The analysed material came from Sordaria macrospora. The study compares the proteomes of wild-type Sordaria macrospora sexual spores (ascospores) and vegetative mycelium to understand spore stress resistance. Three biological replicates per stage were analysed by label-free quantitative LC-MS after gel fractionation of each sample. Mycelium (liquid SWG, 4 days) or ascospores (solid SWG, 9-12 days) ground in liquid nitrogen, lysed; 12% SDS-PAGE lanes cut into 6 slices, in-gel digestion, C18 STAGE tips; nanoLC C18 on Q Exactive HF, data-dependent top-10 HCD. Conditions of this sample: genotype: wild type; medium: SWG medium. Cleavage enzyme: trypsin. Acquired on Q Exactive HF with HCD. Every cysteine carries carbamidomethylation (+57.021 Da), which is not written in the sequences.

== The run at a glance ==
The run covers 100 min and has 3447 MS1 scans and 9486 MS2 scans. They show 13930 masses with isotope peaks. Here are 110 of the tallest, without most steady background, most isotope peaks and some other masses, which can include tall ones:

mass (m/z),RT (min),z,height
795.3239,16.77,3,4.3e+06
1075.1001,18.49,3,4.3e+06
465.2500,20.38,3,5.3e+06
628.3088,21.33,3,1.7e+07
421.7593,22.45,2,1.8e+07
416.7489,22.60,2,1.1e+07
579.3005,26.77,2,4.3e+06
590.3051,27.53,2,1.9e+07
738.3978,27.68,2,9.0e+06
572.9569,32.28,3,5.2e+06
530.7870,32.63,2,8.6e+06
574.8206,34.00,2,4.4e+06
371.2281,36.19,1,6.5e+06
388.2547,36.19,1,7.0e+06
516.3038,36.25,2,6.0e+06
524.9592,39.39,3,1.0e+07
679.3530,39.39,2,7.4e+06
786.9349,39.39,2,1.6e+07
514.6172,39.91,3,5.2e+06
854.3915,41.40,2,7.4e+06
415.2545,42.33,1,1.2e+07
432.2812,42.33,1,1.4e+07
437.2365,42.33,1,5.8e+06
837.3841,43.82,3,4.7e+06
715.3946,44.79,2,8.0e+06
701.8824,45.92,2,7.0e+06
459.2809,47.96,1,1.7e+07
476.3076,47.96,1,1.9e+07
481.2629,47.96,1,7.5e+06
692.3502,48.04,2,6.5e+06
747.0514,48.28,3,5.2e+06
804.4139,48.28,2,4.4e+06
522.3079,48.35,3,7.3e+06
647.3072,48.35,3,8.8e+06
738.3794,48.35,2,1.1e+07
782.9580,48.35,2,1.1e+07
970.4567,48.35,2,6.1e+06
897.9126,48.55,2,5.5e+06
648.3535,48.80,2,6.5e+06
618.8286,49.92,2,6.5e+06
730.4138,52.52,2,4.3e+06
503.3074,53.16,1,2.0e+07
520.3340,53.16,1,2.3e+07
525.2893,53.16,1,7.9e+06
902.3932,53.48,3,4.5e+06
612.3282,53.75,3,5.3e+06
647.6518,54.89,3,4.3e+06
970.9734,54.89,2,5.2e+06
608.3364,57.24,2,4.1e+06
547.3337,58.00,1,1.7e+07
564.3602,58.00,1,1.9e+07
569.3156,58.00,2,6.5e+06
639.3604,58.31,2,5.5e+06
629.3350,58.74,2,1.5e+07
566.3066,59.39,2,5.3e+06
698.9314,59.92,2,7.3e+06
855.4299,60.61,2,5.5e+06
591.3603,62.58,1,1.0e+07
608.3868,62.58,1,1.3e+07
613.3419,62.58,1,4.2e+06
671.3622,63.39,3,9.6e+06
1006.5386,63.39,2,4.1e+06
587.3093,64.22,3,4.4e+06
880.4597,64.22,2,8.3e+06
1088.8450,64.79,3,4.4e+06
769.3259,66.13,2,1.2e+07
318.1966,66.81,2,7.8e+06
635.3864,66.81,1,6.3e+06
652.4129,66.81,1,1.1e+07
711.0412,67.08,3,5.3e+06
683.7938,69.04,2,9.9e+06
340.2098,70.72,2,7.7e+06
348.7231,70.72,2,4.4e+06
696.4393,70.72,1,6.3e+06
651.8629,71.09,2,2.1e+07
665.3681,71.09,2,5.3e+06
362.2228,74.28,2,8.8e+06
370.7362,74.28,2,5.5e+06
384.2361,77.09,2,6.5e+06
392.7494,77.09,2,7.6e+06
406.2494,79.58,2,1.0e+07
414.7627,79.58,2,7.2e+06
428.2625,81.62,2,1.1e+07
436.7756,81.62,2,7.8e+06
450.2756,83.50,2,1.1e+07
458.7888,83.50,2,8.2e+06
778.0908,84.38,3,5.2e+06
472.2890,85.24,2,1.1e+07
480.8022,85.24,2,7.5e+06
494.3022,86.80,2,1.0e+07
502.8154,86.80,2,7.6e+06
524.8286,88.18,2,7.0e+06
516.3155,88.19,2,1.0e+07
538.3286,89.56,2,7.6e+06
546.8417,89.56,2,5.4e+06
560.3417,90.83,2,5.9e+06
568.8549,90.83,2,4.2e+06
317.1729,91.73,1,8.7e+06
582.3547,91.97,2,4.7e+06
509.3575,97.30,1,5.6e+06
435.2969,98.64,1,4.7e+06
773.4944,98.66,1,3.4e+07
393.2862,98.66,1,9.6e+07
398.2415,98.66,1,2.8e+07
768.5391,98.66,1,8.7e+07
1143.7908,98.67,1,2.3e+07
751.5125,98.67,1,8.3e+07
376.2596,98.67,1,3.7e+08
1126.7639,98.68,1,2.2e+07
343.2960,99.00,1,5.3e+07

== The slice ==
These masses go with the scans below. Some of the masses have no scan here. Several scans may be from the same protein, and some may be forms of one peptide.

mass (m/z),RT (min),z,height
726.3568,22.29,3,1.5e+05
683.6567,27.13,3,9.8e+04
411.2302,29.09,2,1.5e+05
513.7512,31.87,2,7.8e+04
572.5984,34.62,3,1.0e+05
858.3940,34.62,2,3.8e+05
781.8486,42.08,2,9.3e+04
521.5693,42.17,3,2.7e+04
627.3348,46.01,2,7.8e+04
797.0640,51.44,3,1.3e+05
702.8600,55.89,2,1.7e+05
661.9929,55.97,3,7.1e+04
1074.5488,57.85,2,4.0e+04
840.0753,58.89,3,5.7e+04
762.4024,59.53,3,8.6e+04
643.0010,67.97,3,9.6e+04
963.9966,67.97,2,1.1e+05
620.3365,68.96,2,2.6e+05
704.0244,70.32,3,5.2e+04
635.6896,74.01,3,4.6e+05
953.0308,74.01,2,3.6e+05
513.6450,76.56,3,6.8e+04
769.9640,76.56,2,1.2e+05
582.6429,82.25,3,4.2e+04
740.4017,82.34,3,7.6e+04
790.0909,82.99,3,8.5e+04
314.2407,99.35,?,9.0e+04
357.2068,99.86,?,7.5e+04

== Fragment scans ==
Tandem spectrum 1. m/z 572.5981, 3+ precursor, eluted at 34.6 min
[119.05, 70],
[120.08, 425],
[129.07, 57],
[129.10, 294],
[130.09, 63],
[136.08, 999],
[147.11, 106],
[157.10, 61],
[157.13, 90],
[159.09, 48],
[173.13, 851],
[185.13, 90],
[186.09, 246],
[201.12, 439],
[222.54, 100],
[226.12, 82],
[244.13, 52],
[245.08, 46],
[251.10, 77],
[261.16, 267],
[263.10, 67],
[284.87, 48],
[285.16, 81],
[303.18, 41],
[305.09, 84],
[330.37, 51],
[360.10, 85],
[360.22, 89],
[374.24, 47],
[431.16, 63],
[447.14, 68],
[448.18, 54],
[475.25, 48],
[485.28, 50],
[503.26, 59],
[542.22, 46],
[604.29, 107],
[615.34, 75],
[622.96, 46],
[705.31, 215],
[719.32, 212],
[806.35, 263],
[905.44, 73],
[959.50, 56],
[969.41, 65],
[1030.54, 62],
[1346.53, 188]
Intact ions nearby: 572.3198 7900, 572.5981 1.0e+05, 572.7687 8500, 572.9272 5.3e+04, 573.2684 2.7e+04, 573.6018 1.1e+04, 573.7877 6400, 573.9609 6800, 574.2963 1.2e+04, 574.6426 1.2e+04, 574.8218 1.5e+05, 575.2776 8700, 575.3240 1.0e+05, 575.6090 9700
First choice: TVVGQFDYSDEDVNK 99%
Source protein: glucokinase (SMACR_01265, A0A8S8ZXR2)
Marked peaks: 120.08 Imm-F, 129.10 y1-H2O, 130.09 y1-NH3, 136.08 Imm-Y, 147.11 y1, 157.10 internal-VG, 173.13 a2, 186.09 internal-GQ, 201.12 b2, 244.13 y2-NH3, 245.08 internal-DE, 251.10 internal-YS, 261.16 y2, 263.10 internal-FD, 285.16 internal-VGQ, 360.10 internal-DED, 360.22 y3, 447.14 internal-SDED, 448.18 internal-GQFD, 475.25 y4, 485.28 b5, 604.29 y5, 719.32 y6, 806.35 y7, 969.41 y8

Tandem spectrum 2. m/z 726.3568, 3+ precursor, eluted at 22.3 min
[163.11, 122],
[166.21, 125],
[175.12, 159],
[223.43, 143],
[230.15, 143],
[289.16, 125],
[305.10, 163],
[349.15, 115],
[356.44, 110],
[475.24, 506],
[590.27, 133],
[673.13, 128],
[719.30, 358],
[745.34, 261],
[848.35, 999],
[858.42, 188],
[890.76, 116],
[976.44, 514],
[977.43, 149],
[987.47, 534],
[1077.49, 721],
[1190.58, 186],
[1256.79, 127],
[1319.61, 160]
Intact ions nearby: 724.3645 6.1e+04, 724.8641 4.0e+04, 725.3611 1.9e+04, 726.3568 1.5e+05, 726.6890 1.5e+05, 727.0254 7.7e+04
First choice: KGESQTNIEITKEEDWNR 99%
Source protein: T-complex protein 1 subunit gamma (SMACR_02519, A0A8S8ZL63)
Marked peaks: 175.12 y1, 230.15 internal-TK, 289.16 y2, 475.24 y3, 590.27 y4, 719.30 y5, 745.34 b7, 848.35 y6, 858.42 b8, 976.44 y7, 987.47 b9, 1077.49 y8, 1190.58 y9, 1319.61 y10

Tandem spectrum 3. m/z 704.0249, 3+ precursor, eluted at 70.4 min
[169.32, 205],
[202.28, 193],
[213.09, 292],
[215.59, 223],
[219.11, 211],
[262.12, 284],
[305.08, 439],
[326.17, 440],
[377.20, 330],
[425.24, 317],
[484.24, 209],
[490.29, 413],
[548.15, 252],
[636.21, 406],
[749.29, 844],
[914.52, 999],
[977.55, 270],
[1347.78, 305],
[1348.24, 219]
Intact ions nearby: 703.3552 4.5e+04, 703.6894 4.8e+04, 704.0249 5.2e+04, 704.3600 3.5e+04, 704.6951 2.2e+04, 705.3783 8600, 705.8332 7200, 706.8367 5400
First choice: QM[Oxidation]CEAILAFNPDLVITEK as its M+2 isotope 90%
Source protein: T-complex protein 1 subunit gamma (SMACR_02519, A0A8S8ZL63)
Marked peaks: 213.09 internal-PD, 219.11 internal-AF, 262.12 internal-FN, 326.17 internal-PDL, 377.20 y3, 425.24 internal-PDLV, 490.29 y4, 548.15 b4-NH3, 636.21 b5, 749.29 b6, 914.52 y8

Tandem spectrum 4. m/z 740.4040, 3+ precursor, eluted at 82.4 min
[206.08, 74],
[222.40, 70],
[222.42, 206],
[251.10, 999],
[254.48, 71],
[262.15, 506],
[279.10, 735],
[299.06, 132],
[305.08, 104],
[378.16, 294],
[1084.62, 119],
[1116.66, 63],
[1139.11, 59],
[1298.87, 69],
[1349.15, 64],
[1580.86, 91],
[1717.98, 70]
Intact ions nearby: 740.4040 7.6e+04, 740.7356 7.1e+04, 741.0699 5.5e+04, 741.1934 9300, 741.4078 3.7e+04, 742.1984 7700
First choice: DYVLSCGALRPLLTLLGDSR 60%; or other 40%
Source protein: Importin subunit alpha (SMACR_03949, A0A8S9A354), if the peptide is right
Marked peaks: 251.10 a2, 262.15 y2, 279.10 b2, 378.16 b3, 1084.62 y10

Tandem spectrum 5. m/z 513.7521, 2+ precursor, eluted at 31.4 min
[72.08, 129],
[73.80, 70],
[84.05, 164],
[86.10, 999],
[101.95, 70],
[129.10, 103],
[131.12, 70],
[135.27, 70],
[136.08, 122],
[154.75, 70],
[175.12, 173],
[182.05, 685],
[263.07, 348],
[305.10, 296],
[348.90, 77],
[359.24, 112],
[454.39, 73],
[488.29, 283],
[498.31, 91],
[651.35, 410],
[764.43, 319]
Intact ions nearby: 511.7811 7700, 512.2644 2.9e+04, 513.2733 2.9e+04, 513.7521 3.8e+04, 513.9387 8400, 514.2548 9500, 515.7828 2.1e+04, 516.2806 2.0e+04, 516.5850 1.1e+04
First choice: DM[Oxidation]IYEALR 99%
Source protein: glucokinase (SMACR_01265, A0A8S8ZXR2)
Marked peaks: 84.05 Imm-E-H2O, 86.10 Imm-L/I, 136.08 Imm-Y, 175.12 y1, 263.07 b2, 359.24 y3, 488.29 y4, 651.35 y5, 764.43 y6

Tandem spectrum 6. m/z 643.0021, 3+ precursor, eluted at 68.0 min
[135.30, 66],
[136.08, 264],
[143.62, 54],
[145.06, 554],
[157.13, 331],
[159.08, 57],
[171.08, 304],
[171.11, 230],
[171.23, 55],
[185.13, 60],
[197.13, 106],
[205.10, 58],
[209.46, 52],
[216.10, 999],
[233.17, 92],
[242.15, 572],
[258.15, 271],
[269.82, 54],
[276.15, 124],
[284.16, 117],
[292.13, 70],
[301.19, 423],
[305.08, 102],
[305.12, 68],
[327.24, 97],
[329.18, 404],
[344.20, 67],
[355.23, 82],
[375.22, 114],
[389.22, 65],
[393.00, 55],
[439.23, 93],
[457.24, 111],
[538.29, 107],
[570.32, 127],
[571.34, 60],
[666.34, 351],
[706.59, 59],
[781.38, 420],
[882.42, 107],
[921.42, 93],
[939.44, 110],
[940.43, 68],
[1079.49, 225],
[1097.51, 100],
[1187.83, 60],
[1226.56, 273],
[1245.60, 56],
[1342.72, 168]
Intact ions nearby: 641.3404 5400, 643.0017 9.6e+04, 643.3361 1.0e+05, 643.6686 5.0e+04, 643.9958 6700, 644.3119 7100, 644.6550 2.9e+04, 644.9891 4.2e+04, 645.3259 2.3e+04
First choice: SGAILGAIFGTGTN[Deamidated]GAYVEK 99%
Source protein: glucokinase (SMACR_01265, A0A8S8ZXR2)
Marked peaks: 136.08 Imm-Y, 145.06 b2, 157.13 internal-AI-CO, 159.08 internal-GT, 171.11 internal-LG, 185.13 internal-AI, 205.10 internal-FG, 216.10 b3, 242.15 internal-GAI, 258.15 y2-H2O, 276.15 y2, 292.13 internal-GAY, 301.19 a4, 329.18 b4, 355.23 internal-GAIL, 375.22 y3, 389.22 internal-GAIF, 538.29 y4, 570.32 b7, 666.34 y6, 781.38 y7, 882.42 y8, 921.42 y9-H2O, 939.44 y9, 1079.49 y11-H2O, 1097.51 y11, 1226.56 y12-H2O

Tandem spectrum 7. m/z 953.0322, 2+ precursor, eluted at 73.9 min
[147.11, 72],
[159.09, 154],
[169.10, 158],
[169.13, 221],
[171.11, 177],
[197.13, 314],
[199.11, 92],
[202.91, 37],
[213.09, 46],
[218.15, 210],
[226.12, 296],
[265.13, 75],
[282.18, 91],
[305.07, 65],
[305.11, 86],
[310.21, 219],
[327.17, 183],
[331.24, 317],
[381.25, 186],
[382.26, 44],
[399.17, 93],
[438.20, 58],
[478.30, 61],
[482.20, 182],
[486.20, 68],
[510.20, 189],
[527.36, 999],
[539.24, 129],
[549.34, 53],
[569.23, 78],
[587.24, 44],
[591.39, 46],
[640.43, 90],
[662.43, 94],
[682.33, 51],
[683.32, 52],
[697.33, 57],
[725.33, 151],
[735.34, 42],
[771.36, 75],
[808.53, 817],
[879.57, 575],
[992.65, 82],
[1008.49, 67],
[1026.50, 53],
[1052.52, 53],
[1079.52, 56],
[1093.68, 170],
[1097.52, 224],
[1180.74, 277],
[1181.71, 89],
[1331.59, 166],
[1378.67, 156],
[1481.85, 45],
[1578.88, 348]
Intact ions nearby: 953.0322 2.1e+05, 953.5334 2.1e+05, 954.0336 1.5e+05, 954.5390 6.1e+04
First choice: TPQPDWSTIAPALPVLAK 99%
Source protein: Importin subunit alpha (SMACR_03949, A0A8S9A354)
Marked peaks: 147.11 y1, 159.09 Imm-W, 169.10 internal-AP, 169.13 internal-PV-CO, 171.11 a2, 197.13 internal-PV, 199.11 b2, 213.09 internal-PD, 218.15 y2, 226.12 internal-PQ, 282.18 internal-IAP, 310.21 internal-LPV, 327.17 b3, 331.24 y3, 381.25 internal-ALPV, 399.17 internal-PDW, 438.20 internal-PQPD, 478.30 internal-PALPV, 486.20 internal-PDWS, 527.36 y5, 539.24 b5, 587.24 internal-PDWST, 591.39 internal-PALPVL, 640.43 y6, 697.33 a6, 725.33 b6, 808.53 y8, 879.57 y9, 992.65 y10, 1008.49 b9-H2O, 1026.50 b9, 1079.52 b10-H2O, 1093.68 y11, 1097.52 b10, 1180.74 y12, 1481.85 y14, 1578.88 y15

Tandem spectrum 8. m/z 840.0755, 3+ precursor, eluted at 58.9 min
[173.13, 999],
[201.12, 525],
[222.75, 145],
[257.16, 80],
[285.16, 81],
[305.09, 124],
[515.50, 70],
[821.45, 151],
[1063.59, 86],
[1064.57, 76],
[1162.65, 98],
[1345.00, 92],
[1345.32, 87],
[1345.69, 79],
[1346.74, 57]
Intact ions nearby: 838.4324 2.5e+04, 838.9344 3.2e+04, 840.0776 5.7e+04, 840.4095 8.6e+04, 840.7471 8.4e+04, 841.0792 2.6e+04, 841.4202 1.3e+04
Relative to scan 1, the neutral mass is about 802.43 Da heavier. Recurring here: scan 1's b2. Moved by the same mass: scan 1's y2 to 1063.59 (y9 here), y3 to 1162.65 (y10 here).
First choice: TVVGQFDYSDEDVNKGVTEFLR 60%; or other 40%
Source protein: glucokinase (SMACR_01265, A0A8S8ZXR2), if the peptide is right
Marked peaks: 173.13 a2, 201.12 b2, 285.16 internal-VGQ, 821.45 y7, 1063.59 y9, 1162.65 y10

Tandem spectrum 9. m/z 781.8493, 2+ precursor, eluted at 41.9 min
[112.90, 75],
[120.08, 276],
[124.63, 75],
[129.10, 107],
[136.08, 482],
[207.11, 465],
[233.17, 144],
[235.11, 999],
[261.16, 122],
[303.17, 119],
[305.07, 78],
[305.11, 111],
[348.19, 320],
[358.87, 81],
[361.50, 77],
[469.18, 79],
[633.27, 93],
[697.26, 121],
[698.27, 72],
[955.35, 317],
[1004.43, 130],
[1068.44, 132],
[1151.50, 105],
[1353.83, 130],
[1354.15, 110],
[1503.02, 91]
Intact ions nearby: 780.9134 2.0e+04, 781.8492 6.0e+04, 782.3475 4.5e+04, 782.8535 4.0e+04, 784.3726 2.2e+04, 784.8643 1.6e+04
First choice: YALFIEECGGM[Oxidation]EK 90%
Source protein: Importin subunit alpha (SMACR_03949, A0A8S9A354)
Marked peaks: 120.08 Imm-F, 129.10 y1-H2O, 136.08 Imm-Y, 207.11 a2, 233.17 internal-LF-CO, 235.11 b2, 261.16 internal-LF, 348.19 b3, 469.18 y8-H2O²⁺, 633.27 y6-CH4SO, 697.26 y6, 955.35 y8, 1004.43 y9-CH4SO, 1068.44 y9, 1151.50 y10-CH4SO

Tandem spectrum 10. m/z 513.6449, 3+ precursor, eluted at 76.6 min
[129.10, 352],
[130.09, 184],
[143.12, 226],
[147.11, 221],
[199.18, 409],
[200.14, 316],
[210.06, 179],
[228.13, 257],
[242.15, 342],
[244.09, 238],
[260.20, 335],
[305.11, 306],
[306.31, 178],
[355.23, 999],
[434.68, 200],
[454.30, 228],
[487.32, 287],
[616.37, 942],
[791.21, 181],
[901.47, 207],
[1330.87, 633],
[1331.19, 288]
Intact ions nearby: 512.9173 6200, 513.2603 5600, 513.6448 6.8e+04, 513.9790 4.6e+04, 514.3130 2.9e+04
First choice: IIQVALDGLENILK 90%
Source protein: Importin subunit alpha (SMACR_03949, A0A8S9A354)
Marked peaks: 129.10 y1-H2O, 130.09 y1-NH3, 147.11 y1, 199.18 a2, 200.14 internal-QV-CO, 228.13 internal-QV, 242.15 internal-IQ, 244.09 internal-EN, 260.20 y2, 355.23 b3, 454.30 b4, 487.32 y4, 616.37 y5

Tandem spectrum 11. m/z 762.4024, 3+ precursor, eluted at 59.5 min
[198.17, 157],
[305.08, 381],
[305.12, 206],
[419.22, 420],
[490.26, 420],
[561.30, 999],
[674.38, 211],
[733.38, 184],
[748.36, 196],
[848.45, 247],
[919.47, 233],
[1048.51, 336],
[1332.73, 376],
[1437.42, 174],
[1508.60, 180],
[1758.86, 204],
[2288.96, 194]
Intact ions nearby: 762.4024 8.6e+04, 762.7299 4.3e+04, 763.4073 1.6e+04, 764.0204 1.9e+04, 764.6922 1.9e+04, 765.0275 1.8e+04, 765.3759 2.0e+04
First choice: FDPAQHTITLLEASSIAAGASGK 90%
Source protein: FAD dependent oxidoreductase domain-containing protein (SMACR_06593, A0A8S8ZTL9)
Marked peaks: 419.22 y5, 490.26 y6, 561.30 y7, 674.38 y8, 848.45 y10, 919.47 y11, 1048.51 y12

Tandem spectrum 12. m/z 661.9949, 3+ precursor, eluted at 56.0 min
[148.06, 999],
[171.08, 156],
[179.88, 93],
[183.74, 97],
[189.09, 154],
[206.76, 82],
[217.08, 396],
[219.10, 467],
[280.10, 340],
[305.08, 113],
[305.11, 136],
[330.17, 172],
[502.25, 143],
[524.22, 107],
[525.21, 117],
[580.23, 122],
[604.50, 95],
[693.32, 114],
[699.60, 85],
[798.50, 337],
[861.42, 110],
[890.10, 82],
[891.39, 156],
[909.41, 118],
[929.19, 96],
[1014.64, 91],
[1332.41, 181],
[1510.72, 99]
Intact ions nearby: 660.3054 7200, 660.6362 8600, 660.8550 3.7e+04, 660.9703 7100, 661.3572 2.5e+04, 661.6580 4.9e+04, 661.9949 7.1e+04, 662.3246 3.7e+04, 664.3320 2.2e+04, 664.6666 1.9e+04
First choice: TDLTAVPEHSELSELAAAE as its M+1 isotope 90%
Source protein: glucokinase (SMACR_01265, A0A8S8ZXR2)
Marked peaks: 148.06 y1, 189.09 a2, 217.08 b2, 219.10 y2, 330.17 b3, 502.25 b5, 693.32 internal-PEHSEL

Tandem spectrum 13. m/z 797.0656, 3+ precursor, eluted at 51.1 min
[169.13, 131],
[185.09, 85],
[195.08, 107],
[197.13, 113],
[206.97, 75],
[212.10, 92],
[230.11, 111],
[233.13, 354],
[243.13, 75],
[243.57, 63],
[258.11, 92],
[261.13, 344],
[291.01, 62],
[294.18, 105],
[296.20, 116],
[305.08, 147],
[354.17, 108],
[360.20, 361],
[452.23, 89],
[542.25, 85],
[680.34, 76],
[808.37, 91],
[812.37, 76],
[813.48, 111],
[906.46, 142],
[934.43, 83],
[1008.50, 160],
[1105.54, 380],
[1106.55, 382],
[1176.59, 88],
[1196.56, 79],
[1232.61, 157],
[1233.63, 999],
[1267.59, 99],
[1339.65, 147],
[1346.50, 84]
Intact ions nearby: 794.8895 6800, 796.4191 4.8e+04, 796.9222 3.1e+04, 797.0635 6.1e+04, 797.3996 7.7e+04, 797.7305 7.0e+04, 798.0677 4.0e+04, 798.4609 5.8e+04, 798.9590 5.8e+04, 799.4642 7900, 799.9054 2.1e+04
First choice: QELESNLHVYAPSLEDAQAFK 90%
Source protein: glucokinase (SMACR_01265, A0A8S8ZXR2)
Marked peaks: 230.11 a2, 258.11 b2, 294.18 y2, 354.17 b3-NH3, 452.23 y8-H2O²⁺, 542.25 internal-PSLED, 934.43 b8-NH3, 1008.50 y9, 1105.54 y10, 1106.55 y10+i, 1176.59 y11, 1196.56 b10-NH3, 1267.59 b11-NH3, 1339.65 y12

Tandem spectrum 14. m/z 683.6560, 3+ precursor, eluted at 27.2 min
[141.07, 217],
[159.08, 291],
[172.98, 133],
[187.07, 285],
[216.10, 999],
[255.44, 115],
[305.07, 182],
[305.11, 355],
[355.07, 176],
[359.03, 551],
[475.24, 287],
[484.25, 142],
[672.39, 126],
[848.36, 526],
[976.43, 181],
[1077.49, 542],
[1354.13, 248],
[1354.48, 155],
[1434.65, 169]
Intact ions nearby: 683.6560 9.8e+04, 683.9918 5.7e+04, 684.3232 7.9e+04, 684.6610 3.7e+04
Against scan 2, the neutral mass is about 128.10 Da lighter. Shared peaks include that scan's y3, y6 and y8.
First choice: GESQTNIEITKEEDWNR 90%
Source protein: T-complex protein 1 subunit gamma (SMACR_02519, A0A8S8ZL63)
Marked peaks: 159.08 a2, 187.07 b2, 475.24 y3, 848.36 y6, 1077.49 y8

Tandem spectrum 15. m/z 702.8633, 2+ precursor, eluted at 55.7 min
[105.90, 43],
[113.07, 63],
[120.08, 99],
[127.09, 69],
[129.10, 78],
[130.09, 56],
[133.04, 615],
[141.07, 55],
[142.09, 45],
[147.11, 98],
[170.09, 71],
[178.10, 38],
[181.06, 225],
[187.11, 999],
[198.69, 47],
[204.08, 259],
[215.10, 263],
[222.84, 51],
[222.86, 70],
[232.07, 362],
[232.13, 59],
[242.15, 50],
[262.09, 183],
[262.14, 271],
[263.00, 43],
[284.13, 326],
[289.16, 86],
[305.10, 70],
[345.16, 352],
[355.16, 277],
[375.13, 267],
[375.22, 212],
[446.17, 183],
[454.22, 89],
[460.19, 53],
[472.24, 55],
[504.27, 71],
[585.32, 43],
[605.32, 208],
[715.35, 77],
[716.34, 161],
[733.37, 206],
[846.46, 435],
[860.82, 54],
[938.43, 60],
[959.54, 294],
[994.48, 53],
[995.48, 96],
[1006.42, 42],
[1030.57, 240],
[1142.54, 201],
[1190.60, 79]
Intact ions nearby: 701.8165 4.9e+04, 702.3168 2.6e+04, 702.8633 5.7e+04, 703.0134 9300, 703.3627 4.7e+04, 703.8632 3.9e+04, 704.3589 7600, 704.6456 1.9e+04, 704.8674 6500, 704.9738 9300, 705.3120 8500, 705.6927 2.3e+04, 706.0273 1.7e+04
First choice: DVCALLQTEIDK 90%
Source protein: glucokinase (SMACR_01265, A0A8S8ZXR2)
Marked peaks: 129.10 y1-H2O, 130.09 y1-NH3, 133.04 Imm-C(cam), 147.11 y1, 187.11 a2, 204.08 internal-CA-CO, 215.10 b2, 232.07 internal-CA, 242.15 internal-LQ, 262.14 y2, 345.16 internal-CAL, 375.13 b3, 375.22 y3, 446.17 b4, 472.24 internal-LQTE, 504.27 y4, 605.32 y5, 715.35 y6-H2O, 716.34 y6-NH3, 733.37 y6, 846.46 y7, 959.54 y8, 1030.57 y9, 1190.60 y10

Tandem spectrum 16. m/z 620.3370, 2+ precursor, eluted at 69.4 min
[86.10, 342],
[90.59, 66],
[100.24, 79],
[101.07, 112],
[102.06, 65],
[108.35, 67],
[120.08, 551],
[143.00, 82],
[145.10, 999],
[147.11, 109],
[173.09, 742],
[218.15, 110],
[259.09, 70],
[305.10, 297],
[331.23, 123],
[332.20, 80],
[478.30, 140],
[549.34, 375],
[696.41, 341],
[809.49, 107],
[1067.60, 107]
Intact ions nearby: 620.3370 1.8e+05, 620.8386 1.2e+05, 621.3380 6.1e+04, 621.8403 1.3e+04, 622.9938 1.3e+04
First choice: TAEELFAFLAK 99%
Source protein: glucokinase (SMACR_01265, A0A8S8ZXR2)
Marked peaks: 86.10 Imm-L/I, 102.06 Imm-E, 120.08 Imm-F, 145.10 a2, 147.11 y1, 173.09 b2, 218.15 y2, 259.09 internal-EE, 331.23 y3, 478.30 y4, 549.34 y5, 696.41 y6, 809.49 y7, 1067.60 y9

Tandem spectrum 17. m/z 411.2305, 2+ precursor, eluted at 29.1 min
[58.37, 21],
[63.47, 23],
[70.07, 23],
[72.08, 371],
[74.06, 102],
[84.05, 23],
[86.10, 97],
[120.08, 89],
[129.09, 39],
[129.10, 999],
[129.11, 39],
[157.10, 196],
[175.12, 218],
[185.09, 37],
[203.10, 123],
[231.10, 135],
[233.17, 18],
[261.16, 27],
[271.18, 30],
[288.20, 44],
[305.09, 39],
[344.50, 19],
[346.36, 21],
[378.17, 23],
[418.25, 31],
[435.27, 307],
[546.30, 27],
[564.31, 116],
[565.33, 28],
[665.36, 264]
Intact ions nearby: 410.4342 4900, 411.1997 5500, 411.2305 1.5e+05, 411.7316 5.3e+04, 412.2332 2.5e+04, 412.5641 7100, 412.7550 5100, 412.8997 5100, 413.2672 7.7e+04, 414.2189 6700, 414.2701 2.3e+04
First choice: GVTEFLR 99%
Source protein: glucokinase (SMACR_01265, A0A8S8ZXR2)
Marked peaks: 72.08 Imm-V, 74.06 Imm-T, 84.05 Imm-E-H2O, 86.10 Imm-L/I, 120.08 Imm-F, 129.10 a2, 129.11 Imm-R, 157.10 b2, 175.12 y1, 203.10 internal-TE-CO, 231.10 internal-TE, 233.17 internal-FL-CO, 261.16 internal-FL, 271.18 y2-NH3, 288.20 y2, 378.17 internal-TEF, 418.25 y3-NH3, 435.27 y3, 546.30 y4-H2O, 564.31 y4, 665.36 y5

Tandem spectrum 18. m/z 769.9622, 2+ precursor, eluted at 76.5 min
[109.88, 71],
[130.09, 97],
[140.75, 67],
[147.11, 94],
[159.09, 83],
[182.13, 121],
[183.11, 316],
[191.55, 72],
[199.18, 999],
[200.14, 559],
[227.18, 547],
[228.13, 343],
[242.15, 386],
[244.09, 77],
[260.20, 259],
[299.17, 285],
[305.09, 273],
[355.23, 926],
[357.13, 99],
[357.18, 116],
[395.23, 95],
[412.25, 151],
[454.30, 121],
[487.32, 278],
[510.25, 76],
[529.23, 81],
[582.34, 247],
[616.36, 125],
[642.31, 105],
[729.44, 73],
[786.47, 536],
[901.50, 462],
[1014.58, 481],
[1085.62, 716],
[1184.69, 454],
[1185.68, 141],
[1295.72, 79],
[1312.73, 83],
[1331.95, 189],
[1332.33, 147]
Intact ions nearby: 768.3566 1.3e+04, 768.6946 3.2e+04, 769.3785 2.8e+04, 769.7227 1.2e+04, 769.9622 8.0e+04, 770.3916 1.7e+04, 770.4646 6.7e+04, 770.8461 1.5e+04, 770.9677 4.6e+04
Same neutral mass as scan 10, in a different charge state and at about the same time. Shared peaks include scan 10's b3, b4, y1, y2, y4 and y5.
First choice: IIQVALDGLENILK 99%
Source protein: Importin subunit alpha (SMACR_03949, A0A8S9A354)
Marked peaks: 130.09 y1-NH3, 147.11 y1, 199.18 a2, 200.14 internal-QV-CO, 227.18 b2, 228.13 internal-QV, 242.15 internal-IQ, 244.09 internal-EN, 260.20 y2, 299.17 internal-QVA, 355.23 b3, 357.18 internal-LEN, 412.25 internal-IQVA, 454.30 b4, 487.32 y4, 616.36 y5, 786.47 y7, 901.50 y8, 1014.58 y9, 1085.62 y10, 1184.69 y11, 1295.72 y12-NH3

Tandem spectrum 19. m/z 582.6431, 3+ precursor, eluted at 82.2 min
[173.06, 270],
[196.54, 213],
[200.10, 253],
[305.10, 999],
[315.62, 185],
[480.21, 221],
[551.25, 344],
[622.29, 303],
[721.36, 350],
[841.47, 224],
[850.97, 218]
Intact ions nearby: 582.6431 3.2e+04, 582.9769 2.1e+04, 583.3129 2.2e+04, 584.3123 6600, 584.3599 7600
First choice: DGSGVGAALIALVAAGM[Oxidation]EK 90%
Source protein: glucokinase (SMACR_01265, A0A8S8ZXR2)
Marked peaks: 173.06 b2, 200.10 internal-GAA, 480.21 y4, 551.25 y5, 622.29 y6, 721.36 y7

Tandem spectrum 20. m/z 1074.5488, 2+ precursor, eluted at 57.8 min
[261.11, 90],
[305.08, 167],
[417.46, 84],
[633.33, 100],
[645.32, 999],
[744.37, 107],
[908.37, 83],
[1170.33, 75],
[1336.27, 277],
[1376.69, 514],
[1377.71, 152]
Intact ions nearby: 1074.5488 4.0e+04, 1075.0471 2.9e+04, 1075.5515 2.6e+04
First choice: DGASLSQIPTYVTAVPNGTEK 60%; or other 40%
Source protein: glucokinase (SMACR_01265, A0A8S8ZXR2), if the peptide is right
Marked peaks: 633.33 internal-PTYVTA, 645.32 y6, 744.37 y7, 1376.69 y13

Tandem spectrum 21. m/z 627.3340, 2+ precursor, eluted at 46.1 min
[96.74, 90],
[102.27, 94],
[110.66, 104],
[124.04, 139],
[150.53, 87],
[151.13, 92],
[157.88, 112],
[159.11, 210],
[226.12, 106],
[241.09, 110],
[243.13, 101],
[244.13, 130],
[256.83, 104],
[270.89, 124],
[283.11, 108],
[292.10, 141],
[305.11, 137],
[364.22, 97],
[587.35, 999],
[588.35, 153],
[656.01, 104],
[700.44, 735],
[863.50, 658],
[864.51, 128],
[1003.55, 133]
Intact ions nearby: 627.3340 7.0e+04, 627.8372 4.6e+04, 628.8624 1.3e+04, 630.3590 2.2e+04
First choice: VSGM[Oxidation]YLGEILR 90%
Source protein: glucokinase (SMACR_01265, A0A8S8ZXR2)
Marked peaks: 159.11 a2, 226.12 b3-H2O, 243.13 internal-EI, 244.13 b3, 292.10 internal-SGM[Oxidation], 587.35 y5, 700.44 y6, 863.50 y7, 1003.55 y9-CH4SO

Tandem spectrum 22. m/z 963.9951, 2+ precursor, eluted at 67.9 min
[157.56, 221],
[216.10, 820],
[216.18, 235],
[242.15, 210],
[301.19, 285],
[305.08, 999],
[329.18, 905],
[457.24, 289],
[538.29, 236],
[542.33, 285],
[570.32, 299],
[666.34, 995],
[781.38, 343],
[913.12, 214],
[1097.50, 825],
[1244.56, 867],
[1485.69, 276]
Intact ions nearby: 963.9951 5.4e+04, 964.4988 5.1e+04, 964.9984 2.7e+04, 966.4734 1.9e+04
The same neutral mass as scan 6, at another charge and at about the same time. The peaks in common include that scan's b3, b4, b7, y4, y6, y7 and y11.
First choice: SGAILGAIFGTGTN[Deamidated]GAYVEK 90%
Source protein: glucokinase (SMACR_01265, A0A8S8ZXR2)
Marked peaks: 216.10 b3, 242.15 internal-GAI, 301.19 a4, 329.18 b4, 538.29 y4, 542.33 a7, 570.32 b7, 666.34 y6, 781.38 y7, 1097.50 y11, 1244.56 y12

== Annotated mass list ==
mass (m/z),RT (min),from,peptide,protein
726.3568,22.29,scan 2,KGESQTNIEITKEEDWNR,T-complex protein 1 subunit gamma (A0A8S8ZL63)
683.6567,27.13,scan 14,GESQTNIEITKEEDWNR,T-complex protein 1 subunit gamma (A0A8S8ZL63)
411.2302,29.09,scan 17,GVTEFLR,glucokinase (A0A8S8ZXR2)
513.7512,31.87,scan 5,DM[Oxidation]IYEALR,glucokinase (A0A8S8ZXR2)
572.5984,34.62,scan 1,TVVGQFDYSDEDVNK,glucokinase (A0A8S8ZXR2)
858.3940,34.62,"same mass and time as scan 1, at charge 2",TVVGQFDYSDEDVNK,glucokinase (A0A8S8ZXR2)
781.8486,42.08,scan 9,YALFIEECGGM[Oxidation]EK,Importin subunit alpha (A0A8S9A354)
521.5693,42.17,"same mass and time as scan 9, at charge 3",YALFIEECGGM[Oxidation]EK,Importin subunit alpha (A0A8S9A354)
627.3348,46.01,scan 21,VSGM[Oxidation]YLGEILR,glucokinase (A0A8S8ZXR2)
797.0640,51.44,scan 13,QELESNLHVYAPSLEDAQAFK,glucokinase (A0A8S8ZXR2)
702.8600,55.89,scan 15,DVCALLQTEIDK,glucokinase (A0A8S8ZXR2)
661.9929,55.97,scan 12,TDLTAVPEHSELSELAAAE as its M+1 isotope,glucokinase (A0A8S8ZXR2)
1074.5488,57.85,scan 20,DGASLSQIPTYVTAVPNGTEK (uncertain),"glucokinase (A0A8S8ZXR2), if the peptide is right"
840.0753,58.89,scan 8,TVVGQFDYSDEDVNKGVTEFLR (uncertain),"glucokinase (A0A8S8ZXR2), if the peptide is right"
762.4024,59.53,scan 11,FDPAQHTITLLEASSIAAGASGK,FAD dependent oxidoreductase domain-containing protein (A0A8S8ZTL9)
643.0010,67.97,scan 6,SGAILGAIFGTGTN[Deamidated]GAYVEK,glucokinase (A0A8S8ZXR2)
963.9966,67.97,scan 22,SGAILGAIFGTGTN[Deamidated]GAYVEK,glucokinase (A0A8S8ZXR2)
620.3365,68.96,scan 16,TAEELFAFLAK,glucokinase (A0A8S8ZXR2)
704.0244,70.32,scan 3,QM[Oxidation]CEAILAFNPDLVITEK as its M+2 isotope,T-complex protein 1 subunit gamma (A0A8S8ZL63)
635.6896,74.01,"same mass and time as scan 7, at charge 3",TPQPDWSTIAPALPVLAK,Importin subunit alpha (A0A8S9A354)
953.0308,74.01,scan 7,TPQPDWSTIAPALPVLAK,Importin subunit alpha (A0A8S9A354)
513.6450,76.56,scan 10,IIQVALDGLENILK,Importin subunit alpha (A0A8S9A354)
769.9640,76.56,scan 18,IIQVALDGLENILK,Importin subunit alpha (A0A8S9A354)
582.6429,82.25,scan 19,DGSGVGAALIALVAAGM[Oxidation]EK,glucokinase (A0A8S8ZXR2)
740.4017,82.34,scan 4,DYVLSCGALRPLLTLLGDSR (uncertain),"Importin subunit alpha (A0A8S9A354), if the peptide is right"
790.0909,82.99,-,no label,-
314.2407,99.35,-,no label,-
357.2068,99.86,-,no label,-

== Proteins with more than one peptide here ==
- Scans 1, 5, 6, 12, 13, 15, 16, 17, 19, 21 and 22: 10 peptides of glucokinase (SMACR_01265, A0A8S8ZXR2). These scans cover residues 210-231, 304-314, 386-397, 426-445, 505-515, 579-599, 654-661, 681-699 and 717-735 of its 735 residues. Scans 8 and 20 may belong here too.
- Scans 2, 3 and 14: 3 peptides of T-complex protein 1 subunit gamma (SMACR_02519, A0A8S8ZL63). These scans cover residues 249-266 and 277-294 of its 540 residues.
- Scans 7, 9, 10 and 18: 3 peptides of Importin subunit alpha (SMACR_03949, A0A8S9A354). These scans cover residues 241-258, 438-451 and 470-482 of its 548 residues. Scan 4 may belong here too.